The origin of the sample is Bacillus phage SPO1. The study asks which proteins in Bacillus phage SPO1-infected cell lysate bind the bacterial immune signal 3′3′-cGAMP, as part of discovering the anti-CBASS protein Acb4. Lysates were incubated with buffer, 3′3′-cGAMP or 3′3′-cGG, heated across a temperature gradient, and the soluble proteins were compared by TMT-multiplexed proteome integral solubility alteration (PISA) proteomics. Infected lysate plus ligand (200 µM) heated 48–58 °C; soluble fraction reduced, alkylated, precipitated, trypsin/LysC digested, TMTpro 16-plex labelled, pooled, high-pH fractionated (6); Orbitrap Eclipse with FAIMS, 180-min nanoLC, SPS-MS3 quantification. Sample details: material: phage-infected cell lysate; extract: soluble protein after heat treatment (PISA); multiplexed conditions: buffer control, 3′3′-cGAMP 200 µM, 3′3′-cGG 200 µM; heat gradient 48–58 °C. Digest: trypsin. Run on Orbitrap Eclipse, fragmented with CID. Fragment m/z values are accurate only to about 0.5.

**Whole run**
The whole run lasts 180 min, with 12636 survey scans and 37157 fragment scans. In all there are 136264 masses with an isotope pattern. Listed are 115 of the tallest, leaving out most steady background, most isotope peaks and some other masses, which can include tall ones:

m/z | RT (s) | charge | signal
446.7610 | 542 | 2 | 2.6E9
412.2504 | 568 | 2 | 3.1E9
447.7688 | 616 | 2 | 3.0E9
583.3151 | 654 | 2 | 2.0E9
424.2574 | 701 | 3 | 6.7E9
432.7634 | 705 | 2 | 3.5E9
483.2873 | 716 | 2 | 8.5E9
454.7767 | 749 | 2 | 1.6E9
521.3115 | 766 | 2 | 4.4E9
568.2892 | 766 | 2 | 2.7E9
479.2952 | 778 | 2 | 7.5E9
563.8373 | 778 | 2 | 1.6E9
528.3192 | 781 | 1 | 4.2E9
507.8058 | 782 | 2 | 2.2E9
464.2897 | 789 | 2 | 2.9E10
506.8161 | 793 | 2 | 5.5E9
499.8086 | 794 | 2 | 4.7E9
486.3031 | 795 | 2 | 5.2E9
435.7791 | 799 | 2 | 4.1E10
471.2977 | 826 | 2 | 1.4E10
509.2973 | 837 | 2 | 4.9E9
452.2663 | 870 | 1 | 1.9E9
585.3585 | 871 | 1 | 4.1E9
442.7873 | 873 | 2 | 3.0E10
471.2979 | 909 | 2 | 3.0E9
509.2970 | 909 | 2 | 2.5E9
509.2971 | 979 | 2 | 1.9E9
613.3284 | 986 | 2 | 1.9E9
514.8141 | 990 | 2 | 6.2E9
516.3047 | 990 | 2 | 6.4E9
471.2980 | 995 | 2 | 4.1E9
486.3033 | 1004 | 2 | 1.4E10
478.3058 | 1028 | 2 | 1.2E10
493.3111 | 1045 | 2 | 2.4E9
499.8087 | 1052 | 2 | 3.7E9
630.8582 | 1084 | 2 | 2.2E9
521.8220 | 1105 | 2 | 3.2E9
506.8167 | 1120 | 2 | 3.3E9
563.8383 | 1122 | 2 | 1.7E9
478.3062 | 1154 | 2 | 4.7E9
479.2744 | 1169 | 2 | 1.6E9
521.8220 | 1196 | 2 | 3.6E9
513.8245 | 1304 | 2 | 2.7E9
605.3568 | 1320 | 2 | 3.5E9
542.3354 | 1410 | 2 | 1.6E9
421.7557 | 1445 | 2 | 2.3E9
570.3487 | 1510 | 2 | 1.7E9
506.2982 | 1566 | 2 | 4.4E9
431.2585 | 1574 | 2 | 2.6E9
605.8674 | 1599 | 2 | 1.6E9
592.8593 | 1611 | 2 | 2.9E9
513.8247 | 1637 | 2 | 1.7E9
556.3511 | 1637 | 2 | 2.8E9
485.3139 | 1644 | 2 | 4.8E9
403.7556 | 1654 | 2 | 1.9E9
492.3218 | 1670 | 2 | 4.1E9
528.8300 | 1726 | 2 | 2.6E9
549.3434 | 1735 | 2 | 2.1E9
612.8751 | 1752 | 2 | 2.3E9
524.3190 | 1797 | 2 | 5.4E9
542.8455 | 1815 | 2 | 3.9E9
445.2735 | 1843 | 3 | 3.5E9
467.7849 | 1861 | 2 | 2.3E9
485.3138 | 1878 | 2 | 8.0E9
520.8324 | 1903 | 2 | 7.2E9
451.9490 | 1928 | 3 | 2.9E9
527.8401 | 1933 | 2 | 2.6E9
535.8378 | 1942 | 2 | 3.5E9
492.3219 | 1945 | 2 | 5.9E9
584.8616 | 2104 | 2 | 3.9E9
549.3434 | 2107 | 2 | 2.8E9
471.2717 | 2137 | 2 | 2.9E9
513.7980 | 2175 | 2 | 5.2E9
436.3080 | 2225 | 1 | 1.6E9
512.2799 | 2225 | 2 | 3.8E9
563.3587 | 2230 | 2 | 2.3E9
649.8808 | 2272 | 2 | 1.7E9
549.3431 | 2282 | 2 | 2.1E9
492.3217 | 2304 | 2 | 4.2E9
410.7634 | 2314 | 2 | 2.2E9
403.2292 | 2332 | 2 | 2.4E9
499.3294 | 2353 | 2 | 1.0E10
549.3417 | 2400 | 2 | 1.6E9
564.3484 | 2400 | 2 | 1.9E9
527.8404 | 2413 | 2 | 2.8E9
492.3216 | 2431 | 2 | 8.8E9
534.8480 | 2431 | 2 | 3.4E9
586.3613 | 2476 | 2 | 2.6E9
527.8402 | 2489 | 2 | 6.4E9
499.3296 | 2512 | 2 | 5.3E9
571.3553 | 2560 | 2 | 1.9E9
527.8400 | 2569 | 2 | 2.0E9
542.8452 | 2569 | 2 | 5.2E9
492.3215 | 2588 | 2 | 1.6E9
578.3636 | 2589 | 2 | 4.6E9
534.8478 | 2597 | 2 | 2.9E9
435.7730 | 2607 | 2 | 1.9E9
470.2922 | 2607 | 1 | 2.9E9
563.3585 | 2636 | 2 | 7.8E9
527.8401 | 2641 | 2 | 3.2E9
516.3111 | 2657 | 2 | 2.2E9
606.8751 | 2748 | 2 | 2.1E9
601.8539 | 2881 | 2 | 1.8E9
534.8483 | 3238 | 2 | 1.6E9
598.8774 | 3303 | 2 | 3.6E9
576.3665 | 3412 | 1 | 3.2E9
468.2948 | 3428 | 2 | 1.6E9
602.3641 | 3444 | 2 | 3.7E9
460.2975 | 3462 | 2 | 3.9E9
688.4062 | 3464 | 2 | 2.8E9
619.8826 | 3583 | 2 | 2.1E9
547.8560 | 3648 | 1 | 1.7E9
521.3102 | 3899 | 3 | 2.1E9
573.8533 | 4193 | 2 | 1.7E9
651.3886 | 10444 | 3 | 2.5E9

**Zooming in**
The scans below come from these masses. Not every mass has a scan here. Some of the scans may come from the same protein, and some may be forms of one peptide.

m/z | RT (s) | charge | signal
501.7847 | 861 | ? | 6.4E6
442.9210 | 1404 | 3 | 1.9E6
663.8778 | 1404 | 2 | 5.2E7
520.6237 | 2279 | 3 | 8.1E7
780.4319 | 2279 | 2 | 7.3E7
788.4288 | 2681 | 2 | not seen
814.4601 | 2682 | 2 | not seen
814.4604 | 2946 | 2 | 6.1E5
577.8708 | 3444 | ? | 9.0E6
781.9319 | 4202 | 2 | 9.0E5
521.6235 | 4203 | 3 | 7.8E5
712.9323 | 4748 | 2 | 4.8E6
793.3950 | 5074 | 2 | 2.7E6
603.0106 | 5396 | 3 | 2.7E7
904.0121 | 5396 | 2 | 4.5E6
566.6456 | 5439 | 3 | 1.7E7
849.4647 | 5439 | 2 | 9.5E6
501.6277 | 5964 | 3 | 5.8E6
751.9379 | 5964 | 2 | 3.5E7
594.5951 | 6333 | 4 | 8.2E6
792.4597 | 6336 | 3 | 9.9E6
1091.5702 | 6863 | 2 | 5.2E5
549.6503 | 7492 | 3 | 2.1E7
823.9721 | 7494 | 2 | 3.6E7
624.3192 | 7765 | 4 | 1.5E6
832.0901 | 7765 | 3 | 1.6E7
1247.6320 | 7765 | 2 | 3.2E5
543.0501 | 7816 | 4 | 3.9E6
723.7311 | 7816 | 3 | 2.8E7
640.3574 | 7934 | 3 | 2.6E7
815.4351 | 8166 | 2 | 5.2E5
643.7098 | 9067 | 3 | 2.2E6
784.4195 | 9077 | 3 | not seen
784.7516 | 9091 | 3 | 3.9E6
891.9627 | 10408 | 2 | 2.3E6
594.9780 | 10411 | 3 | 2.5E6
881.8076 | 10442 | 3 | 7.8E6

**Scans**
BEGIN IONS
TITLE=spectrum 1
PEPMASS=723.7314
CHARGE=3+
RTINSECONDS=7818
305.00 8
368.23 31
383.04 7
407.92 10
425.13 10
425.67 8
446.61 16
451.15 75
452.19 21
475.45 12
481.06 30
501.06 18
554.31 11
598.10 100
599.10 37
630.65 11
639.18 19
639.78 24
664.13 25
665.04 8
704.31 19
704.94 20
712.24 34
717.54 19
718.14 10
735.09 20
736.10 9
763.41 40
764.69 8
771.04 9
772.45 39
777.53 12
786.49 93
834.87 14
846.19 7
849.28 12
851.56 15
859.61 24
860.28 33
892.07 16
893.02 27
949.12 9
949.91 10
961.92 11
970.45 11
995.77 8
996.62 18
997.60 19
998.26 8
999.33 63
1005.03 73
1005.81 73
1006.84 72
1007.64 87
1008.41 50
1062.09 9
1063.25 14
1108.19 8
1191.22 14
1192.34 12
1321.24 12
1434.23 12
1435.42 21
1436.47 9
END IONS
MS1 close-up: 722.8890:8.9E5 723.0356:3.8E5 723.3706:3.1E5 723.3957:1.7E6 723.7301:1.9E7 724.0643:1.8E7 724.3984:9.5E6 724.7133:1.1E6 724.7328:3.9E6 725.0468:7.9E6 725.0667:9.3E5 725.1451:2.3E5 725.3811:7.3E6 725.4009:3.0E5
Marked peaks: 451.15 [y1 +K(+304.21)] | 598.10 [y2 +F] | 735.09 [y3 +H] | 368.23 [y3++] | 849.28 [y4 +N] | 425.13 [y4++] | 554.31 [y6++ +EE] | 639.18 [y8++ +GL] | 834.87 [y11++ +YVE] | 501.06 [b2 +(+304.21)-PV] | 664.13 [b3 +Y] | 763.41 [b4 +V] | 949.12 [b6 +EG] | 475.45 [b6++] | 786.49 [b11++] | 860.28 [b12++ +F] | 452.19 [y1 M+1] | 599.10 [y2 M+1] | 665.04 [b3 M+1] | 736.10 [y3 M+1]
Plausible peptides:
  (+304.21)-PVYVEGLEENHFK(+304.21) (99%)

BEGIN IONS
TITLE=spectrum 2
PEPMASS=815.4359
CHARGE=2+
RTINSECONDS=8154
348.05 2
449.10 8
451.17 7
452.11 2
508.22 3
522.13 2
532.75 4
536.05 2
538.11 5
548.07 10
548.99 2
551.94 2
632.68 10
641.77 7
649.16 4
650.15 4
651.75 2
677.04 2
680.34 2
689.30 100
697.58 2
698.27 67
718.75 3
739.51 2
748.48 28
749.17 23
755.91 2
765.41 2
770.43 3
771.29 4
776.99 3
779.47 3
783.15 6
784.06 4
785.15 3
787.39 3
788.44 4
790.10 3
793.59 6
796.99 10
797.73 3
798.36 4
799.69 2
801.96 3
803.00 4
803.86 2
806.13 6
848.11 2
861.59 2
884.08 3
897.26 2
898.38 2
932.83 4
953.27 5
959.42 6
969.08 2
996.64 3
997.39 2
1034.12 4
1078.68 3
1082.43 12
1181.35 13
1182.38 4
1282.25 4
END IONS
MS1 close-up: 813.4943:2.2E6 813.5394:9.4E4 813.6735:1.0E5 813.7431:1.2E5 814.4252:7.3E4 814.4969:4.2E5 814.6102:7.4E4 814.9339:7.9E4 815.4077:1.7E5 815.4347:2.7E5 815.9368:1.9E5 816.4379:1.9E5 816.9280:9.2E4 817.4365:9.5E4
Marked peaks: none
Plausible peptides: no confident match

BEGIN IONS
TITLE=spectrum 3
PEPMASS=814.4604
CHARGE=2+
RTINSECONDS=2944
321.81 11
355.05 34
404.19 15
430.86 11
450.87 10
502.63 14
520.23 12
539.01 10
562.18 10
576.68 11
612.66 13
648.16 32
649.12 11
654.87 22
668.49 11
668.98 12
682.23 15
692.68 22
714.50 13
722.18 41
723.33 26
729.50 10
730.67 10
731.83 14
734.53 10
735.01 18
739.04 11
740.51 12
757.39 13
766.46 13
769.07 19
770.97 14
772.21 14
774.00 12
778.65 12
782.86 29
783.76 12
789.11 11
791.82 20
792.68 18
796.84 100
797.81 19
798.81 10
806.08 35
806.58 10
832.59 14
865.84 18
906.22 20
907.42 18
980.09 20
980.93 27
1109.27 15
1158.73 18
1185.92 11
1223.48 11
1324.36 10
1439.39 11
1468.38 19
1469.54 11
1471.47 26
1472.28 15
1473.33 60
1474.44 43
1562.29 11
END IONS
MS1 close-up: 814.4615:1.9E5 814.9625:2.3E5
Marked peaks: 722.18 [y4] | 1109.27 [y8] | 648.16 [b3 +(+304.21)-TLE] | 906.22 [b6 +NGS] | 806.08 [parent-NH3++] | 649.12 [b3 M+1]
Plausible peptides:
  (+304.21)-TLENGSPSSK(+304.21) (90%)

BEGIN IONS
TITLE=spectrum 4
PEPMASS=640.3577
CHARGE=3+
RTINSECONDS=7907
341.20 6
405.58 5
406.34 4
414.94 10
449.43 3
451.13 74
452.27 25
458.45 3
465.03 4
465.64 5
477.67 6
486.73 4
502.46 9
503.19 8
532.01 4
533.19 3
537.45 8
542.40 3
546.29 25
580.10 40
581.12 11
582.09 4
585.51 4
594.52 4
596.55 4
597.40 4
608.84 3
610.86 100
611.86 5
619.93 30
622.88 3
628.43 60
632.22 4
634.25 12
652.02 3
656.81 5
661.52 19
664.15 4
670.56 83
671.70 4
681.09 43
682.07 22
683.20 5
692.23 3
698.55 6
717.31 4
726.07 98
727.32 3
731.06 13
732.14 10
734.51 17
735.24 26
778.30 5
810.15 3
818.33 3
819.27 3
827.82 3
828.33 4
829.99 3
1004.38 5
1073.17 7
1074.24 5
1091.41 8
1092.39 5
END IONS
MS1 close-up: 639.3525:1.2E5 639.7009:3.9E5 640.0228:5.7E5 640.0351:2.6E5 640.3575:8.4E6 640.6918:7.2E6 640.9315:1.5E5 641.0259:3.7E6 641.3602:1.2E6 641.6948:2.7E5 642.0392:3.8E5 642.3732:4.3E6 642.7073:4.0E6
Marked peaks: 451.13 [y1 +K(+304.21)] | 580.10 [y2 +E] | 681.09 [y3 +T] | 828.33 [y4 +F] | 486.73 [y6++ +GS] | 632.22 [b3 +(+304.21)-LDV] | 818.33 [b5 +VS] | 1004.38 [b7 +EG] | 502.46 [b7++] | 1091.41 [b8 +S] | 546.29 [b8++] | 619.93 [b9++ +F] | 670.56 [b10++ +T] | 735.24 [b11++ +E] | 664.15 [y3-NH3] | 610.86 [b9-H2O++] | 634.25 [parent-H2O+++] | 452.27 [y1 M+1] | 581.12 [y2 M+1] | 682.07 [y3 M+1] | 1092.39 [b8 M+1]
Plausible peptides:
  (+304.21)-LDVVSEGSFTEK(+304.21) (99%)

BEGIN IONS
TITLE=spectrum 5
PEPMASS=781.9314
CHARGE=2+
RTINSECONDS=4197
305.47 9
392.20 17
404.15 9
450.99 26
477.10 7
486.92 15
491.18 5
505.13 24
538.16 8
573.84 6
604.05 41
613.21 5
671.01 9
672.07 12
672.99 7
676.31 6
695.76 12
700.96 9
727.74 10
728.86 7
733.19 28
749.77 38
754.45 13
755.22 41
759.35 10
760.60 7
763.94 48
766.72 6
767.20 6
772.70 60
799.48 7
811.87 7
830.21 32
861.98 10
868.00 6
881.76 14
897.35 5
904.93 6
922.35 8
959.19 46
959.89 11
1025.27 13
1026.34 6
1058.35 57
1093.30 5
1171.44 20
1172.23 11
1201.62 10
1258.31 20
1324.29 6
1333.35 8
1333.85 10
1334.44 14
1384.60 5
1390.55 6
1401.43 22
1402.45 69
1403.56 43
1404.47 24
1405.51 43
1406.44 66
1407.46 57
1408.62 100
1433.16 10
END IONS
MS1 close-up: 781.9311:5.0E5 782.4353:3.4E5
Marked peaks: 450.99 [y1 +K(+304.21)] | 538.16 [y2 +S] | 700.96 [y3 +M(+31.99)] | 830.21 [y4 +E] | 959.19 [y5 +E] | 1058.35 [y6 +V] | 1171.44 [y7 +I] | 392.20 [b1 +(+304.21)-S] | 505.13 [b2 +I] | 604.05 [b3 +V] | 733.19 [b4 +E] | 1025.27 [b6 +EM(+31.99)] | 477.10 [a2] | 772.70 [parent-H2O++] | 1026.34 [b6 M+1]
Plausible peptides:
  (+304.21)-SIVEEM(+31.99)SK(+304.21) (90%)

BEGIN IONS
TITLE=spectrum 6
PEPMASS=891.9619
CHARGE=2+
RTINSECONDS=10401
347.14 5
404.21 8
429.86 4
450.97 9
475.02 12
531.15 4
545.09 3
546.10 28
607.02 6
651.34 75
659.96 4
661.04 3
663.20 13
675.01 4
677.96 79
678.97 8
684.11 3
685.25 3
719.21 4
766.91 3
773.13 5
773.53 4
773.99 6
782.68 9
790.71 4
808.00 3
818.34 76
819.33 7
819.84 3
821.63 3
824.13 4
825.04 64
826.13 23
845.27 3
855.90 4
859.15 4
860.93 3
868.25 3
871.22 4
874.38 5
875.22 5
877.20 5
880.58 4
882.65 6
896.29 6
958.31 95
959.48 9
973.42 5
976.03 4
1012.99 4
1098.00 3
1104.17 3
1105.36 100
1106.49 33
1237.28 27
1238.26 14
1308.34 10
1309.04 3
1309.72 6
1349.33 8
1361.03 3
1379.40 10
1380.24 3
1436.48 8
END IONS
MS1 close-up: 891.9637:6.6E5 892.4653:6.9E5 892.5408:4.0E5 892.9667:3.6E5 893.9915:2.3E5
Marked peaks: 677.96 [y6] | 825.04 [y7 +F] | 1237.28 [y11] | 1308.34 [y12 +A] | 1379.40 [y13 +A] | 404.21 [b1 +(+304.21)-V] | 475.02 [b2 +A] | 546.10 [b3 +A] | 859.15 [b6 +PDT] | 958.31 [b7 +V] | 1105.36 [b8 +F] | 1436.48 [b11 +PFS] | 659.96 [y6-H2O] | 808.00 [y7-NH3] | 678.97 [y6 M+1] | 826.13 [y7 M+1] | 959.48 [b7 M+1] | 1106.49 [b8 M+1] | 1238.26 [y11 M+1] | 1380.24 [y13 M+1]
Plausible peptides:
  (+304.21)-VAAPDTVFPFSQAE (99%)

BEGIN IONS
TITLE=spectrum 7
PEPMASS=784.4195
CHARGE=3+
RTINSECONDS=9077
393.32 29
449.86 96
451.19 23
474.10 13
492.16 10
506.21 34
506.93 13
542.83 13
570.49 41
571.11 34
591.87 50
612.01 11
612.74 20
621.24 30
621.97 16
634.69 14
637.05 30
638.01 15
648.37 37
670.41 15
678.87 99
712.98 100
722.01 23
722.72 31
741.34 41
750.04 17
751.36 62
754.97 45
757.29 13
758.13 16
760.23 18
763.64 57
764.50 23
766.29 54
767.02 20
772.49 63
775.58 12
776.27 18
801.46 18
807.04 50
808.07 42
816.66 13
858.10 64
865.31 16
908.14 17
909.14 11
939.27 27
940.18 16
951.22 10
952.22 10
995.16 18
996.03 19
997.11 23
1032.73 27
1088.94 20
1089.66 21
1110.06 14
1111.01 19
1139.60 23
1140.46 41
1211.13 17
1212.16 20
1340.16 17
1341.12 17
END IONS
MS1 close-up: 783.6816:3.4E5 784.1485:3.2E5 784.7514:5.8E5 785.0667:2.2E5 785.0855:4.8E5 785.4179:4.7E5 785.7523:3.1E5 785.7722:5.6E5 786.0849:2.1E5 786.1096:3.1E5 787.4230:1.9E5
Marked peaks: 474.10 [y4] | 637.05 [y5 +Y] | 750.04 [y6 +L] | 807.04 [y7 +G] | 908.14 [y8 +T] | 995.16 [y9 +S] | 393.32 [b4++] | 449.86 [b5++ +L] | 506.21 [b6++ +I] | 1140.46 [b7 +E] | 570.49 [b7++] | 621.24 [b8++ +T] | 678.87 [b9++ +D] | 722.72 [b10++ +S] | 772.49 [b11++ +T] | 801.46 [b12++ +G] | 858.10 [b13++ +L] | 939.27 [b14++ +Y] | 997.11 [b15++ +D] | 1032.73 [b16++ +A] | 1088.94 [b17++ +L] | 638.01 [y5 M+1] | 909.14 [y8 M+1]
Plausible peptides:
  (+304.21)-IHTELIETDSTGLYDALR (99%)

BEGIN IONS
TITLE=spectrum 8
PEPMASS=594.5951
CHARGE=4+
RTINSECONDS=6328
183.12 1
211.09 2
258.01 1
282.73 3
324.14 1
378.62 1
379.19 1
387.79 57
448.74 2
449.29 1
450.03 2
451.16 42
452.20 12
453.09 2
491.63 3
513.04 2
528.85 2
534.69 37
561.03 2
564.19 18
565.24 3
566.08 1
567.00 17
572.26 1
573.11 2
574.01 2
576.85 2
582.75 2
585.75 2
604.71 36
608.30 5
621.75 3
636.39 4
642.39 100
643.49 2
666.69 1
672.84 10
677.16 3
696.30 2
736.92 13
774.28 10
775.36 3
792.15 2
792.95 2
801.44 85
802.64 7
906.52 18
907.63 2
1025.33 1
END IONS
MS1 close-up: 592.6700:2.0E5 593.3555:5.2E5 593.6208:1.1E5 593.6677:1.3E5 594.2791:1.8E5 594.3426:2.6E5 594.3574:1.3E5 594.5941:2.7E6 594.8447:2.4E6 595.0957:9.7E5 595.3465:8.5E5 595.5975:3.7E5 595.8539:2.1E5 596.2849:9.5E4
Marked peaks: 451.16 [y1 +K(+304.21)] | 564.19 [y2 +L] | 282.73 [y2++] | 677.16 [y3 +L] | 774.28 [y4 +P] | 387.79 [y4++] | 608.30 [b5++] | 672.84 [b6++ +E] | 736.92 [b7++ +Q] | 801.44 [b8++ +E] | 906.52 [b10++ +PL] | 792.15 [b8-H2O++] | 452.20 [y1 M+1] | 565.24 [y2 M+1] | 775.36 [y4 M+1]
Plausible peptides:
  (+304.21)-K(+304.21)YEDAEQEPLLK(+304.21) (99%)

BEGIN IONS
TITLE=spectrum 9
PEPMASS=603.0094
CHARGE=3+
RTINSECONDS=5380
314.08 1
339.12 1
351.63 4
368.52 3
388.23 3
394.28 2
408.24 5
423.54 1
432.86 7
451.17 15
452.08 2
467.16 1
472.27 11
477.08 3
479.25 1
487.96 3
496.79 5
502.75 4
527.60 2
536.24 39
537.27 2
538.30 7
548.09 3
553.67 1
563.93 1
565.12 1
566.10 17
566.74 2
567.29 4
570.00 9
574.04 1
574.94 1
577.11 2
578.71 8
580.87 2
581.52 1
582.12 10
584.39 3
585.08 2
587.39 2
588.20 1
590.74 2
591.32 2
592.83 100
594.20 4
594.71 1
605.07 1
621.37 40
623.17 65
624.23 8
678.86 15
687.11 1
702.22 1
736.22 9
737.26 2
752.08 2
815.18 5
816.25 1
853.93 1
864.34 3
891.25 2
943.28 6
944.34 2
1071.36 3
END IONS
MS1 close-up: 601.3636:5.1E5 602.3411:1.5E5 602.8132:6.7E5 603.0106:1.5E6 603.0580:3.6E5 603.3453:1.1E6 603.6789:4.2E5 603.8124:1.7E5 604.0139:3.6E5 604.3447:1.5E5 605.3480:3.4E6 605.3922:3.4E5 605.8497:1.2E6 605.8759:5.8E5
Marked peaks: 451.17 [y1 +K(+304.21)] | 566.10 [y2 +D] | 623.17 [y3 +G] | 736.22 [y4 +I] | 368.52 [y4++] | 864.34 [y5 +Q] | 496.79 [y6++ +Q] | 477.08 [b2 +(+304.21)-GD] | 815.18 [b5 +QPL] | 408.24 [b5++] | 943.28 [b6 +Q] | 472.27 [b6++] | 1071.36 [b7 +Q] | 536.24 [b7++] | 592.83 [b8++ +I] | 621.37 [b9++ +G] | 678.86 [b10++ +D] | 548.09 [y2-H2O] | 452.08 [y1 M+1] | 624.23 [y3 M+1] | 737.26 [y4 M+1] | 816.25 [b5 M+1] | 944.34 [b6 M+1]
Plausible peptides:
  (+304.21)-GDQPLQQIGDK(+304.21) (99%)

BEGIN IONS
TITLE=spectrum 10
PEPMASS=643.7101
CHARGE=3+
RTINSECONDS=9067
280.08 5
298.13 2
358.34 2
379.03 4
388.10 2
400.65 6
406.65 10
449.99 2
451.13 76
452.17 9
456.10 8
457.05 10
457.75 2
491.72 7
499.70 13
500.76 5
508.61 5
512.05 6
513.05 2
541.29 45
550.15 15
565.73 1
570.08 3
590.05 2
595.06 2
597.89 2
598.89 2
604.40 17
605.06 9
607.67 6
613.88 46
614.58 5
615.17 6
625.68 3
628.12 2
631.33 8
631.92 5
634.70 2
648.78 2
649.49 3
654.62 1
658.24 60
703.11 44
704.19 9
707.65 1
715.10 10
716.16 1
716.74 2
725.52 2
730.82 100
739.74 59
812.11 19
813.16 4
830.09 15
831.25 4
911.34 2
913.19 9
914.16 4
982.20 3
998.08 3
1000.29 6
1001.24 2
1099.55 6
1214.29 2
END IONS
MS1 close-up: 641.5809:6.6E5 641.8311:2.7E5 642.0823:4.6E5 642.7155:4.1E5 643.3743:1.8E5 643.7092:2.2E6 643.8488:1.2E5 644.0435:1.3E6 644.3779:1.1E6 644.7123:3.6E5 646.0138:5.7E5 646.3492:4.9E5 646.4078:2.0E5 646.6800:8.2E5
Marked peaks: 451.13 [y1 +K(+304.21)] | 715.10 [y3 +TY] | 830.09 [y4 +D] | 508.61 [y6++ +SV] | 703.11 [b4] | 913.19 [b6 +PI] | 457.05 [b6++] | 1000.29 [b7 +S] | 1099.55 [b8 +V] | 550.15 [b8++] | 607.67 [b9++ +D] | 658.24 [b10++ +T] | 739.74 [b11++ +Y] | 812.11 [y4-H2O] | 499.70 [y6-H2O++] | 491.72 [b7-H2O++] | 541.29 [b8-H2O++] | 730.82 [b11-H2O++] | 605.06 [y8-NH3++ or y8-H2O++] | 452.17 [y1 M+1] | 704.19 [b4 M+1] | 716.16 [y3 M+1] | 831.25 [y4 M+1] | 914.16 [b6 M+1] | 1001.24 [b7 M+1]
Plausible peptides:
  (+304.21)-ELGVPISVDTYK(+304.21) (99%)

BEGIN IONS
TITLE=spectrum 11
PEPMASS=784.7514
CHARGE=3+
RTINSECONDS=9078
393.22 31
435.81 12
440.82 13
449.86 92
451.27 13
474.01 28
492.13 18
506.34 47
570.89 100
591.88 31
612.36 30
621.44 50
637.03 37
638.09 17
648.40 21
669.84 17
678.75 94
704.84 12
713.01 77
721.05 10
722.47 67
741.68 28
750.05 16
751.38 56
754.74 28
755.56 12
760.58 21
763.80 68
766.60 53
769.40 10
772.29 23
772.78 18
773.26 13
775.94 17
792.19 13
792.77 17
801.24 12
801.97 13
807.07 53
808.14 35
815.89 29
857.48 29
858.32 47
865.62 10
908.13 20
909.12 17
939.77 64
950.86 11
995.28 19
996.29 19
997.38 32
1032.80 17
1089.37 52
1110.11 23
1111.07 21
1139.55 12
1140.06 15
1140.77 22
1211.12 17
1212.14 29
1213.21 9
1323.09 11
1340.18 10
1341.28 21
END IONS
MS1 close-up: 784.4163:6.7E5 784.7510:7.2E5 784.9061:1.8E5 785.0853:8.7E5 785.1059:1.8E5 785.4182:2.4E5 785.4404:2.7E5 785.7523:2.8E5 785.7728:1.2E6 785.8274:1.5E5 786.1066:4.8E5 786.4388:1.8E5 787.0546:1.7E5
Marked peaks: 637.03 [y5] | 393.22 [b4++] | 449.86 [b5++ +L] | 506.34 [b6++ +I] | 1140.77 [b7 +E] | 570.89 [b7++] | 621.44 [b8++ +T] | 678.75 [b9++ +D] | 722.47 [b10++ +S] | 772.78 [b11++ +T] | 858.32 [b13++ +GL] | 939.77 [b14++ +Y] | 997.38 [b15++ +D] | 1032.80 [b16++ +A] | 1089.37 [b17++ +L] | 669.84 [b9-H2O++] | 638.09 [y5 M+1]
Plausible peptides:
  (+304.21)-IHTELIETDSTGLYDALR isolated at M+1 (99%)

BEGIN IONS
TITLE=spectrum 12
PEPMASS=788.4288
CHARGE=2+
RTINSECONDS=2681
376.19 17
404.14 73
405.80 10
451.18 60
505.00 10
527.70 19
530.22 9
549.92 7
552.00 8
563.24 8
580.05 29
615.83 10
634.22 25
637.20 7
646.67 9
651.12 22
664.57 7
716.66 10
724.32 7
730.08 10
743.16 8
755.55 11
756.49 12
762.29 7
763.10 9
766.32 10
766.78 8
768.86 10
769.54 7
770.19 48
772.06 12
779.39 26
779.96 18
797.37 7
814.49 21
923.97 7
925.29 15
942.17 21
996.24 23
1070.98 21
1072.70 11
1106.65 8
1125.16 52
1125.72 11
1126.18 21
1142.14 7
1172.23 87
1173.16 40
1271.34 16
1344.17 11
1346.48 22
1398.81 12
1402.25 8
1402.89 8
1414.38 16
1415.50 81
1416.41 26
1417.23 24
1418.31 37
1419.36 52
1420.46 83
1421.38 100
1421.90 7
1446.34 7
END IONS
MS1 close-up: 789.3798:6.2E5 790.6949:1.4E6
Marked peaks: 451.18 [y1 +K(+304.21)] | 580.05 [y2 +E] | 651.12 [y3 +A] | 942.17 [y5 +QM(+31.99)] | 1172.23 [y7 +TE] | 404.14 [b1 +(+304.21)-V] | 505.00 [b2 +T] | 634.22 [b3 +E] | 762.29 [b4 +Q] | 925.29 [b5 +M(+31.99)] | 996.24 [b6 +A] | 1125.16 [b7 +E] | 376.19 [a1] | 779.39 [parent-H2O++] | 1173.16 [y7 M+1]
Plausible peptides:
  (+304.21)-VTEQM(+31.99)AEK(+304.21) (90%)

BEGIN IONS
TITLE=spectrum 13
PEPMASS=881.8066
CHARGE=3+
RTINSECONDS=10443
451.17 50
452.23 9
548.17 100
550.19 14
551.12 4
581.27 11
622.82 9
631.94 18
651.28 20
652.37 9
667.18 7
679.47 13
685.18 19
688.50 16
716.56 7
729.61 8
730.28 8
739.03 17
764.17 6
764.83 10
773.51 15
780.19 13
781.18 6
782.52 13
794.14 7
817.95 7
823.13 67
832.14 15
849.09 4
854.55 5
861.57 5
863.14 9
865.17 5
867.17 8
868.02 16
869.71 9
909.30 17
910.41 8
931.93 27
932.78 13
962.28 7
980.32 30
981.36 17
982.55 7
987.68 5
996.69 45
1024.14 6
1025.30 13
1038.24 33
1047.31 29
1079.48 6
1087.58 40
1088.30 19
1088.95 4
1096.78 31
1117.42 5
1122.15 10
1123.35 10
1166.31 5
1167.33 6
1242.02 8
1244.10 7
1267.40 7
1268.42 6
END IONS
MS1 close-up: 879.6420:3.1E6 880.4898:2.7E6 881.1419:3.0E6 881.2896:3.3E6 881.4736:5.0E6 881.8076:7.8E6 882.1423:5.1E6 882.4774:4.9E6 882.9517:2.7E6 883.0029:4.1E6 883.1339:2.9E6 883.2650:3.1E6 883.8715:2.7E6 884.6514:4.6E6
Marked peaks: 451.17 [y1 +K(+304.21)] | 550.19 [y2 +V] | 651.28 [y3 +T] | 780.19 [y4 +E] | 980.32 [y6 +AE] | 1079.48 [y7 +V] | 1267.40 [y9 +TS] | 581.27 [b8++] | 631.94 [b9++ +T] | 688.50 [b10++ +L] | 739.03 [b11++ +T] | 782.52 [b12++ +S] | 832.14 [b13++ +V] | 996.69 [b16++ +AEE] | 1096.78 [b18++ +TV] | 962.28 [y6-H2O] | 622.82 [b9-H2O++] | 1087.58 [b18-H2O++] | 909.30 [y5 or b6] | 931.93 [b15++ or y14-H2O++] | 452.23 [y1 M+1] | 551.12 [y2 M+1] | 652.37 [y3 M+1] | 781.18 [y4 M+1] | 981.36 [y6 M+1] | 1268.42 [y9 M+1]
Plausible peptides:
  (+304.21)-GAVTEFDHTLTSVAEETVK(+304.21) isolated at M+1 (99%)

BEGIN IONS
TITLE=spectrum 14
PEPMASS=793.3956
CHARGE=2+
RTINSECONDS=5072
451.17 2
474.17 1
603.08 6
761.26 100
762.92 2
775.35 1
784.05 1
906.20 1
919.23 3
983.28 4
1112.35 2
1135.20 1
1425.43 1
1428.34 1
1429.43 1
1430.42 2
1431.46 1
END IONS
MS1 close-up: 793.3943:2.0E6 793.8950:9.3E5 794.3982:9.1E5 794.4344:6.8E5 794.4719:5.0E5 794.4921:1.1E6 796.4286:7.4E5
Marked peaks: 474.17 [y3 +WIR] | 603.08 [y4 +E] | 983.28 [b6] | 1112.35 [b7 +E]
Plausible peptides:
  (+304.21)-M(+15.99)VETSDEWIR (90%)

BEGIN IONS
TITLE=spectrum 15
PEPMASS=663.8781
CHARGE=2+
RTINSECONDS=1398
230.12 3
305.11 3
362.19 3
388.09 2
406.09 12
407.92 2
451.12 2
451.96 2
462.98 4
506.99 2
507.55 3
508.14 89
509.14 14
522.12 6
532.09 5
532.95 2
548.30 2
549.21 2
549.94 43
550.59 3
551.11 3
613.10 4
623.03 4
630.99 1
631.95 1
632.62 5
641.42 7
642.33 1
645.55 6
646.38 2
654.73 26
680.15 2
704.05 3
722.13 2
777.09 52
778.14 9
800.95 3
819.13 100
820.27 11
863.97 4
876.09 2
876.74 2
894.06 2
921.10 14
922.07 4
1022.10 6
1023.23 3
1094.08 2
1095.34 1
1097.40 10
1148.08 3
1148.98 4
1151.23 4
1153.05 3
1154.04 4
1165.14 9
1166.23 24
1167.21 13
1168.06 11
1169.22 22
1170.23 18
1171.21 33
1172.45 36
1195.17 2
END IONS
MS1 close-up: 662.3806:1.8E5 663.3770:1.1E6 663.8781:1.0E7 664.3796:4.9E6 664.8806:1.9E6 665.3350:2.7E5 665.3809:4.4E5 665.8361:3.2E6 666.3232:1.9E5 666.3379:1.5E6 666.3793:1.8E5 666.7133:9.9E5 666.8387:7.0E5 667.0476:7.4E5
Marked peaks: 451.12 [y1 +K(+304.21)] | 508.14 [y2 +G] | 623.03 [y3 +D] | 777.09 [y5 +PG] | 921.10 [y7 +GS] | 406.09 [b1 +(+304.21)-T] | 462.98 [b2 +G] | 549.94 [b3 +S] | 704.05 [b5 +PG] | 819.13 [b6 +D] | 876.09 [b7 +G] | 532.09 [b3-H2O] | 522.12 [a3] | 654.73 [parent-H2O++] | 509.14 [y2 M+1] | 532.95 [b3-H2O M+1] | 778.14 [y5 M+1] | 820.27 [b6 M+1] | 922.07 [y7 M+1]
Plausible peptides:
  (+304.21)-TGSPGDGK(+304.21) (99%)

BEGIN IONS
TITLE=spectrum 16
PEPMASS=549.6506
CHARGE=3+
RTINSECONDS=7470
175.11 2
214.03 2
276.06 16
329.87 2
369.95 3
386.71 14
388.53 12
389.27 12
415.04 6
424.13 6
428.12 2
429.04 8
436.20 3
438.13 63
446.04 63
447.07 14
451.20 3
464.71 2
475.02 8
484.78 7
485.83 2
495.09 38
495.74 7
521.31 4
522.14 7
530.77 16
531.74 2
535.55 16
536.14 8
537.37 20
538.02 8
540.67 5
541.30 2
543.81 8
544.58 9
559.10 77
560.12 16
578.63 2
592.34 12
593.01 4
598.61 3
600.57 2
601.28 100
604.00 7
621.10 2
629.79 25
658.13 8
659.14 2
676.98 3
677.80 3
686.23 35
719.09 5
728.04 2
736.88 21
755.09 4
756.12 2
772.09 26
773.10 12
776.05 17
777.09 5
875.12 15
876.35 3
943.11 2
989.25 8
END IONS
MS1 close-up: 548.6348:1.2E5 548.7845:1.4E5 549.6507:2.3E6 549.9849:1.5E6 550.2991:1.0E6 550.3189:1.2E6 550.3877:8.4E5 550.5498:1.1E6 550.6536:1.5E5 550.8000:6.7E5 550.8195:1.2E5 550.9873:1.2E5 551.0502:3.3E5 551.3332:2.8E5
Marked peaks: 276.06 [y2 +TR] | 446.04 [y4 +GL] | 559.10 [y5 +I] | 658.13 [y6 +V] | 772.09 [y7 +N] | 386.71 [y7++] | 436.20 [y8++ +V] | 464.71 [y9++ +G] | 522.14 [y10++ +D] | 475.02 [b2 +(+304.21)-AV] | 604.00 [b3 +E] | 719.09 [b4 +D] | 776.05 [b5 +G] | 388.53 [b5++] | 875.12 [b6 +V] | 438.13 [b6++] | 989.25 [b7 +N] | 495.09 [b7++] | 544.58 [b8++ +V] | 601.28 [b9++ +I] | 629.79 [b10++ +G] | 686.23 [b11++ +L] | 736.88 [b12++ +T] | 535.55 [b8-H2O++] | 592.34 [b9-H2O++] | 429.04 [y4-NH3 or b6-H2O++] | 560.12 [y5 M+1] | 659.14 [y6 M+1] | 773.10 [y7 M+1] | 777.09 [b5 M+1]
Plausible peptides:
  (+304.21)-AVEDGVNVIGLTR (99%)

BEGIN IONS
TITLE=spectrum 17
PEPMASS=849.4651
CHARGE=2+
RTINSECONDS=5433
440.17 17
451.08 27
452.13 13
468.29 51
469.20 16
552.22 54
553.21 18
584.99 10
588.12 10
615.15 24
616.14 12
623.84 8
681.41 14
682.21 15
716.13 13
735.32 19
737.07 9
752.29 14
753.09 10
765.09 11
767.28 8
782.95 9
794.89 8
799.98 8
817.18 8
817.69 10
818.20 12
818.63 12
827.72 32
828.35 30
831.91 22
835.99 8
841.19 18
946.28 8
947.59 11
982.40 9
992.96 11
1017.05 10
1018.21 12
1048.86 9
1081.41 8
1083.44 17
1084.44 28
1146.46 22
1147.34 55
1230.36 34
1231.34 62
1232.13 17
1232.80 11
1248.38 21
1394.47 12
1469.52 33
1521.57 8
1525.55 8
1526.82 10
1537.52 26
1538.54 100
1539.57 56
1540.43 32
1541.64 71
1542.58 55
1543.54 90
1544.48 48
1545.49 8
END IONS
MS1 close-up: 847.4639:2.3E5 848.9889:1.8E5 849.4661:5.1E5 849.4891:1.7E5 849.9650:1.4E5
Marked peaks: 451.08 [y1 +K(+304.21)] | 552.22 [y2 +T] | 681.41 [y3 +E] | 752.29 [y4 +A] | 982.40 [y6 +ET] | 1083.44 [y7 +T] | 1230.36 [y8 +F] | 468.29 [b1 +(+304.21)-Y] | 615.15 [b2 +F] | 716.13 [b3 +T] | 946.28 [b5 +ET] | 1146.46 [b7 +AE] | 735.32 [y4-NH3] | 440.17 [a1] | 817.18 [a4] | 469.20 [b1 M+1] | 553.21 [y2 M+1] | 616.14 [b2 M+1]
Plausible peptides:
  (+304.21)-YFTETAETK(+304.21) (99%)

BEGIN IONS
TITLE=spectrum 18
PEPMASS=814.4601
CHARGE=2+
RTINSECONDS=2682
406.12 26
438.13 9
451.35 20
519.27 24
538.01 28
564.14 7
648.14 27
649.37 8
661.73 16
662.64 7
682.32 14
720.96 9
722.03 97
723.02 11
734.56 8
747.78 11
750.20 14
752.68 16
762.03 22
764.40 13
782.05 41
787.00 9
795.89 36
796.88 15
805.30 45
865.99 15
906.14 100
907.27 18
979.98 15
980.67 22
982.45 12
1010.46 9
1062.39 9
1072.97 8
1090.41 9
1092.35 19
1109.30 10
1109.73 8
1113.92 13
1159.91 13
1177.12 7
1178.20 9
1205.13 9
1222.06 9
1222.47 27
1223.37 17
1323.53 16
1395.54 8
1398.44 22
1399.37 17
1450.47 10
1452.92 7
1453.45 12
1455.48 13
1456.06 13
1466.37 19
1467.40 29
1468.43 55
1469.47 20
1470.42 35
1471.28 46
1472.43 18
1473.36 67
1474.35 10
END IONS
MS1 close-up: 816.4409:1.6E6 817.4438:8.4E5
Same precursor as scan 3, but 4 min earlier. Shared peaks include that scan's b3, b6, y4 and y8.
Marked peaks: 451.35 [y1 +K(+304.21)] | 538.01 [y2 +S] | 722.03 [y4 +PS] | 1109.30 [y8] | 1222.47 [y9 +L] | 406.12 [b1 +(+304.21)-T] | 519.27 [b2 +L] | 648.14 [b3 +E] | 762.03 [b4 +N] | 906.14 [b6 +GS] | 1090.41 [b8 +PS] | 1177.12 [b9 +S] | 1092.35 [y8-NH3] | 805.30 [parent-H2O++] | 723.02 [y4 M+1] | 907.27 [b6 M+1] | 1223.37 [y9 M+1]
Plausible peptides:
  (+304.21)-TLENGSPSSK(+304.21) (99%)

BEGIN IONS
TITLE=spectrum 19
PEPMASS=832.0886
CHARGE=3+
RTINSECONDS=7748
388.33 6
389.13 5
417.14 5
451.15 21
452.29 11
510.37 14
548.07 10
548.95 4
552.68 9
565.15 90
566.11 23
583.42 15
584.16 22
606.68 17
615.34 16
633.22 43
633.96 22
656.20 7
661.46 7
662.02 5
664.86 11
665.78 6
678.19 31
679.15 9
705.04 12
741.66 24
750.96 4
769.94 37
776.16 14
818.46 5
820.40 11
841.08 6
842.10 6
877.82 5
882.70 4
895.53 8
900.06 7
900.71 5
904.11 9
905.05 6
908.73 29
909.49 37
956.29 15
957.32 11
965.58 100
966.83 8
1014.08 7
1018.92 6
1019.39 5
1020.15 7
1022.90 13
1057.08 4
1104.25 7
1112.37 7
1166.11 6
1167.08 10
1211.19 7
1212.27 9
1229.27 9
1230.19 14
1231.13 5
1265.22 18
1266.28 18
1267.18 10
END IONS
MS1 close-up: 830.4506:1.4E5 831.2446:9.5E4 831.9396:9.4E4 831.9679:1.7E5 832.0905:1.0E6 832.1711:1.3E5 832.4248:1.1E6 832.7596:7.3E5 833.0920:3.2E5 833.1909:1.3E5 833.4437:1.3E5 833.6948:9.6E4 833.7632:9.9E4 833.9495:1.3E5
Marked peaks: 451.15 [y1 +K(+304.21)] | 565.15 [y2 +N] | 678.19 [y3 +I] | 956.29 [y5 +DY] | 1229.27 [y8 +GDT] | 615.34 [y8++] | 664.86 [y9++ +V] | 705.04 [b4] | 776.16 [b5 +A] | 904.11 [b7 +GA] | 1019.39 [b8 +D] | 583.42 [b9++ +F] | 633.22 [b10++ +V] | 769.94 [b13++ +GDT] | 908.73 [b15++ +DY] | 965.58 [b16++ +I] | 548.07 [y2-NH3] | 548.95 [y2-NH3 M+1] | 566.11 [y2 M+1] | 679.15 [y3 M+1] | 905.05 [b7 M+1] | 957.32 [y5 M+1]
Plausible peptides:
  (+304.21)-EAEAAGADFVGDTDYINK(+304.21) (99%)

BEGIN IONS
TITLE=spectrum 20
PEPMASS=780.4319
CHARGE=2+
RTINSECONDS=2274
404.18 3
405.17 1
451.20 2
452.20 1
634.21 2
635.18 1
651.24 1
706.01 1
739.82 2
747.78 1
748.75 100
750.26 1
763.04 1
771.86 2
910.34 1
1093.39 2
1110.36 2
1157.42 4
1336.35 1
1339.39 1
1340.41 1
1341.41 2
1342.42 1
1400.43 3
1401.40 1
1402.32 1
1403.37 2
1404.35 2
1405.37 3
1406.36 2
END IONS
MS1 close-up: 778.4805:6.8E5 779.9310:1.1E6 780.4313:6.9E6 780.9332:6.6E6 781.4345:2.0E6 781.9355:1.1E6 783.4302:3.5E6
Marked peaks: 451.20 [y1 +K(+304.21)] | 404.18 [b1 +(+304.21)-V] | 405.17 [b1 M+1]
Plausible peptides:
  (+304.21)-VTEQM(+15.99)AEK(+304.21) (90%)

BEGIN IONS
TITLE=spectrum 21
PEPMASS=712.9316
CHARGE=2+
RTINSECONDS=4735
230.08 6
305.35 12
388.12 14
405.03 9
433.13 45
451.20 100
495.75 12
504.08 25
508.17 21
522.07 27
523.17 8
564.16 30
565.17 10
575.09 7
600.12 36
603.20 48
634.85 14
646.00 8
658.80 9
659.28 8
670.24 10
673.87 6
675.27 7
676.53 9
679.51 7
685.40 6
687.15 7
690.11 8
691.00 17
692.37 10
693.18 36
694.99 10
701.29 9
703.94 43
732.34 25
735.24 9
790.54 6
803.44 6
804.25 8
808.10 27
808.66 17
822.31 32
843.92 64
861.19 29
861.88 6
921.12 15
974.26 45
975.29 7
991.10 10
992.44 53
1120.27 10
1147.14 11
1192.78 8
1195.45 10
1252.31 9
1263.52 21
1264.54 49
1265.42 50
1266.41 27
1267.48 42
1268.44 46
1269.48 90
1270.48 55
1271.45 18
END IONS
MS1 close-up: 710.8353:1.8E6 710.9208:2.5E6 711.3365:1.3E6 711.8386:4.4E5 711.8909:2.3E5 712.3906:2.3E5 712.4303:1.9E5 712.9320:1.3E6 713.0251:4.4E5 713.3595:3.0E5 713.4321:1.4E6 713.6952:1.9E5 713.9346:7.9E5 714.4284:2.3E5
Marked peaks: 451.20 [y1 +K(+304.21)] | 564.16 [y2 +L] | 693.18 [y3 +E] | 822.31 [y4 +E] | 992.44 [y6 +AV] | 433.13 [b1 +(+304.21)-Q] | 504.08 [b2 +A] | 603.20 [b3 +V] | 732.34 [b4 +E] | 861.19 [b5 +E] | 974.26 [b6 +L] | 675.27 [y3-H2O] | 804.25 [y4-H2O] | 405.03 [a1] | 575.09 [a3] | 703.94 [parent-H2O++] | 565.17 [y2 M+1] | 975.29 [b6 M+1]
Plausible peptides:
  (+304.21)-QAVEELK(+304.21) (99%)

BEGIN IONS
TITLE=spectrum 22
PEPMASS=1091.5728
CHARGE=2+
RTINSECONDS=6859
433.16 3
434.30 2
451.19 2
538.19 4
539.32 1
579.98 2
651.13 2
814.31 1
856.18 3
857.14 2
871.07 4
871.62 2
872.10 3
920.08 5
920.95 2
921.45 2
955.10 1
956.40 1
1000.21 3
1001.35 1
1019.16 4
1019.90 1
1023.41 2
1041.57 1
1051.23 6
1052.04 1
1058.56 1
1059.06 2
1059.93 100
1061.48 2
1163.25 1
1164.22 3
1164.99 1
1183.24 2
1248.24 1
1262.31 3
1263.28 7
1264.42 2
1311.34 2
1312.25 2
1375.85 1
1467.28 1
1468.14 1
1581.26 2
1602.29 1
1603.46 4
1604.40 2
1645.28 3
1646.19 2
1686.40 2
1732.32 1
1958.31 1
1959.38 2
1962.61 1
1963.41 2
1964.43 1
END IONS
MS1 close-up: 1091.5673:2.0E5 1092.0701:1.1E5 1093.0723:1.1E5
Marked peaks: 451.19 [y1 +K(+304.21)] | 538.19 [y2 +S] | 651.13 [y3 +L] | 871.07 [y5 +GY] | 1000.21 [y6 +E] | 1262.31 [y8 +VY] | 579.98 [b2 +(+304.21)-QM(+15.99)] | 920.08 [b5 +PQD] | 1019.16 [b6 +V] | 1311.34 [b8 +YE] | 1164.22 [b7-H2O] | 539.32 [y2 M+1] | 920.95 [b5 M+1] | 1001.35 [y6 M+1]
Plausible peptides:
  (+304.21)-QM(+15.99)PQDVYEGYLSK(+304.21) (90%)

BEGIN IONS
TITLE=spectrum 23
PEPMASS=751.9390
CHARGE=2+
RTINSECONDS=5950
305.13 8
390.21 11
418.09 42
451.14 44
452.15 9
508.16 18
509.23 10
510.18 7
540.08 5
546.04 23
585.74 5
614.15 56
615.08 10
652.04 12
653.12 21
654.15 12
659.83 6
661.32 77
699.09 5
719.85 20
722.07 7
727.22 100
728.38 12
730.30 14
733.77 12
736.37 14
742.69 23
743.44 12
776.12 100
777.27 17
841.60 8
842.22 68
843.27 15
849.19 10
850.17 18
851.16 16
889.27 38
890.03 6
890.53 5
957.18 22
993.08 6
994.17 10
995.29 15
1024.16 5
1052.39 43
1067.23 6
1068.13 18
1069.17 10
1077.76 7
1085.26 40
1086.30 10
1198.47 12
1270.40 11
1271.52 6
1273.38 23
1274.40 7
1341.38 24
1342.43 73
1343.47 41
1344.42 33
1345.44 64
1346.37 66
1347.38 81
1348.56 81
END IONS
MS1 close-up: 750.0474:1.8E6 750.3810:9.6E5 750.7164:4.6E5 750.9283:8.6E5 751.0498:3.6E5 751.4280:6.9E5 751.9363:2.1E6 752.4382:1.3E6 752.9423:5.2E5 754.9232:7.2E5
Marked peaks: 451.14 [y1 +K(+304.21)] | 614.15 [y2 +Y] | 727.22 [y3 +I] | 842.22 [y4 +D] | 957.18 [y5 +D] | 1085.26 [y6 +Q] | 418.09 [b1 +(+304.21)-L] | 546.04 [b2 +Q] | 661.32 [b3 +D] | 776.12 [b4 +D] | 889.27 [b5 +I] | 1052.39 [b6 +Y] | 1067.23 [y6-H2O] | 390.21 [a1] | 742.69 [parent-H2O++] | 452.15 [y1 M+1] | 615.08 [y2 M+1] | 728.38 [y3 M+1] | 777.27 [b4 M+1] | 843.27 [y4 M+1] | 1086.30 [y6 M+1]
Plausible peptides:
  (+304.21)-LQDDIYK(+304.21) (99%)

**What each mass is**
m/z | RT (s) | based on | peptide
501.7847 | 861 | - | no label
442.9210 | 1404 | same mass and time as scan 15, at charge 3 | (+304.21)-TGSPGDGK(+304.21)
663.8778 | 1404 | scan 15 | (+304.21)-TGSPGDGK(+304.21)
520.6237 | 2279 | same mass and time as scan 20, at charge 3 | (+304.21)-VTEQM(+15.99)AEK(+304.21)
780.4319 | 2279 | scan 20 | (+304.21)-VTEQM(+15.99)AEK(+304.21)
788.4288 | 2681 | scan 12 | (+304.21)-VTEQM(+31.99)AEK(+304.21)
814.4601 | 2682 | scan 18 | (+304.21)-TLENGSPSSK(+304.21)
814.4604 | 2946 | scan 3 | (+304.21)-TLENGSPSSK(+304.21)
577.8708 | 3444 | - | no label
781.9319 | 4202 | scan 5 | (+304.21)-SIVEEM(+31.99)SK(+304.21)
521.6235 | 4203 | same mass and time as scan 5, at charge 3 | (+304.21)-SIVEEM(+31.99)SK(+304.21)
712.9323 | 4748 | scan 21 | (+304.21)-QAVEELK(+304.21)
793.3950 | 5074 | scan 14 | (+304.21)-M(+15.99)VETSDEWIR
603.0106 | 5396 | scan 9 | (+304.21)-GDQPLQQIGDK(+304.21)
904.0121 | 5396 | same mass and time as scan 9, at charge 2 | (+304.21)-GDQPLQQIGDK(+304.21)
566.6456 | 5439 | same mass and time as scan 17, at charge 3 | (+304.21)-YFTETAETK(+304.21)
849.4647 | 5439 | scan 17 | (+304.21)-YFTETAETK(+304.21)
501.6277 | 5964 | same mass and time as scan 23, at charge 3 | (+304.21)-LQDDIYK(+304.21)
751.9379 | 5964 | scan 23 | (+304.21)-LQDDIYK(+304.21)
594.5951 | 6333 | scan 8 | (+304.21)-K(+304.21)YEDAEQEPLLK(+304.21)
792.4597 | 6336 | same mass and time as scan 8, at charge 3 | (+304.21)-K(+304.21)YEDAEQEPLLK(+304.21)
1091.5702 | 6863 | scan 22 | (+304.21)-QM(+15.99)PQDVYEGYLSK(+304.21)
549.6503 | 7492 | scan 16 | (+304.21)-AVEDGVNVIGLTR
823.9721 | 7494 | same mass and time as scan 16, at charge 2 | (+304.21)-AVEDGVNVIGLTR
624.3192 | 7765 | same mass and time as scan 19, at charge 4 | (+304.21)-EAEAAGADFVGDTDYINK(+304.21)
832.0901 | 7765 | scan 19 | (+304.21)-EAEAAGADFVGDTDYINK(+304.21)
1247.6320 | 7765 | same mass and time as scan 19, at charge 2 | (+304.21)-EAEAAGADFVGDTDYINK(+304.21)
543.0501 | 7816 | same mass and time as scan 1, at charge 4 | (+304.21)-PVYVEGLEENHFK(+304.21)
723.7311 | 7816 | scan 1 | (+304.21)-PVYVEGLEENHFK(+304.21)
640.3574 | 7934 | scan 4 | (+304.21)-LDVVSEGSFTEK(+304.21)
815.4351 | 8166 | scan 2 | no label
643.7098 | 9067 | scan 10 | (+304.21)-ELGVPISVDTYK(+304.21)
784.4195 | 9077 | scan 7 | (+304.21)-IHTELIETDSTGLYDALR
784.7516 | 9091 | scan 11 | (+304.21)-IHTELIETDSTGLYDALR isolated at M+1
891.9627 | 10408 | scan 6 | (+304.21)-VAAPDTVFPFSQAE
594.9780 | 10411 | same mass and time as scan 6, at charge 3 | (+304.21)-VAAPDTVFPFSQAE
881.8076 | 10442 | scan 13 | (+304.21)-GAVTEFDHTLTSVAEETVK(+304.21) isolated at M+1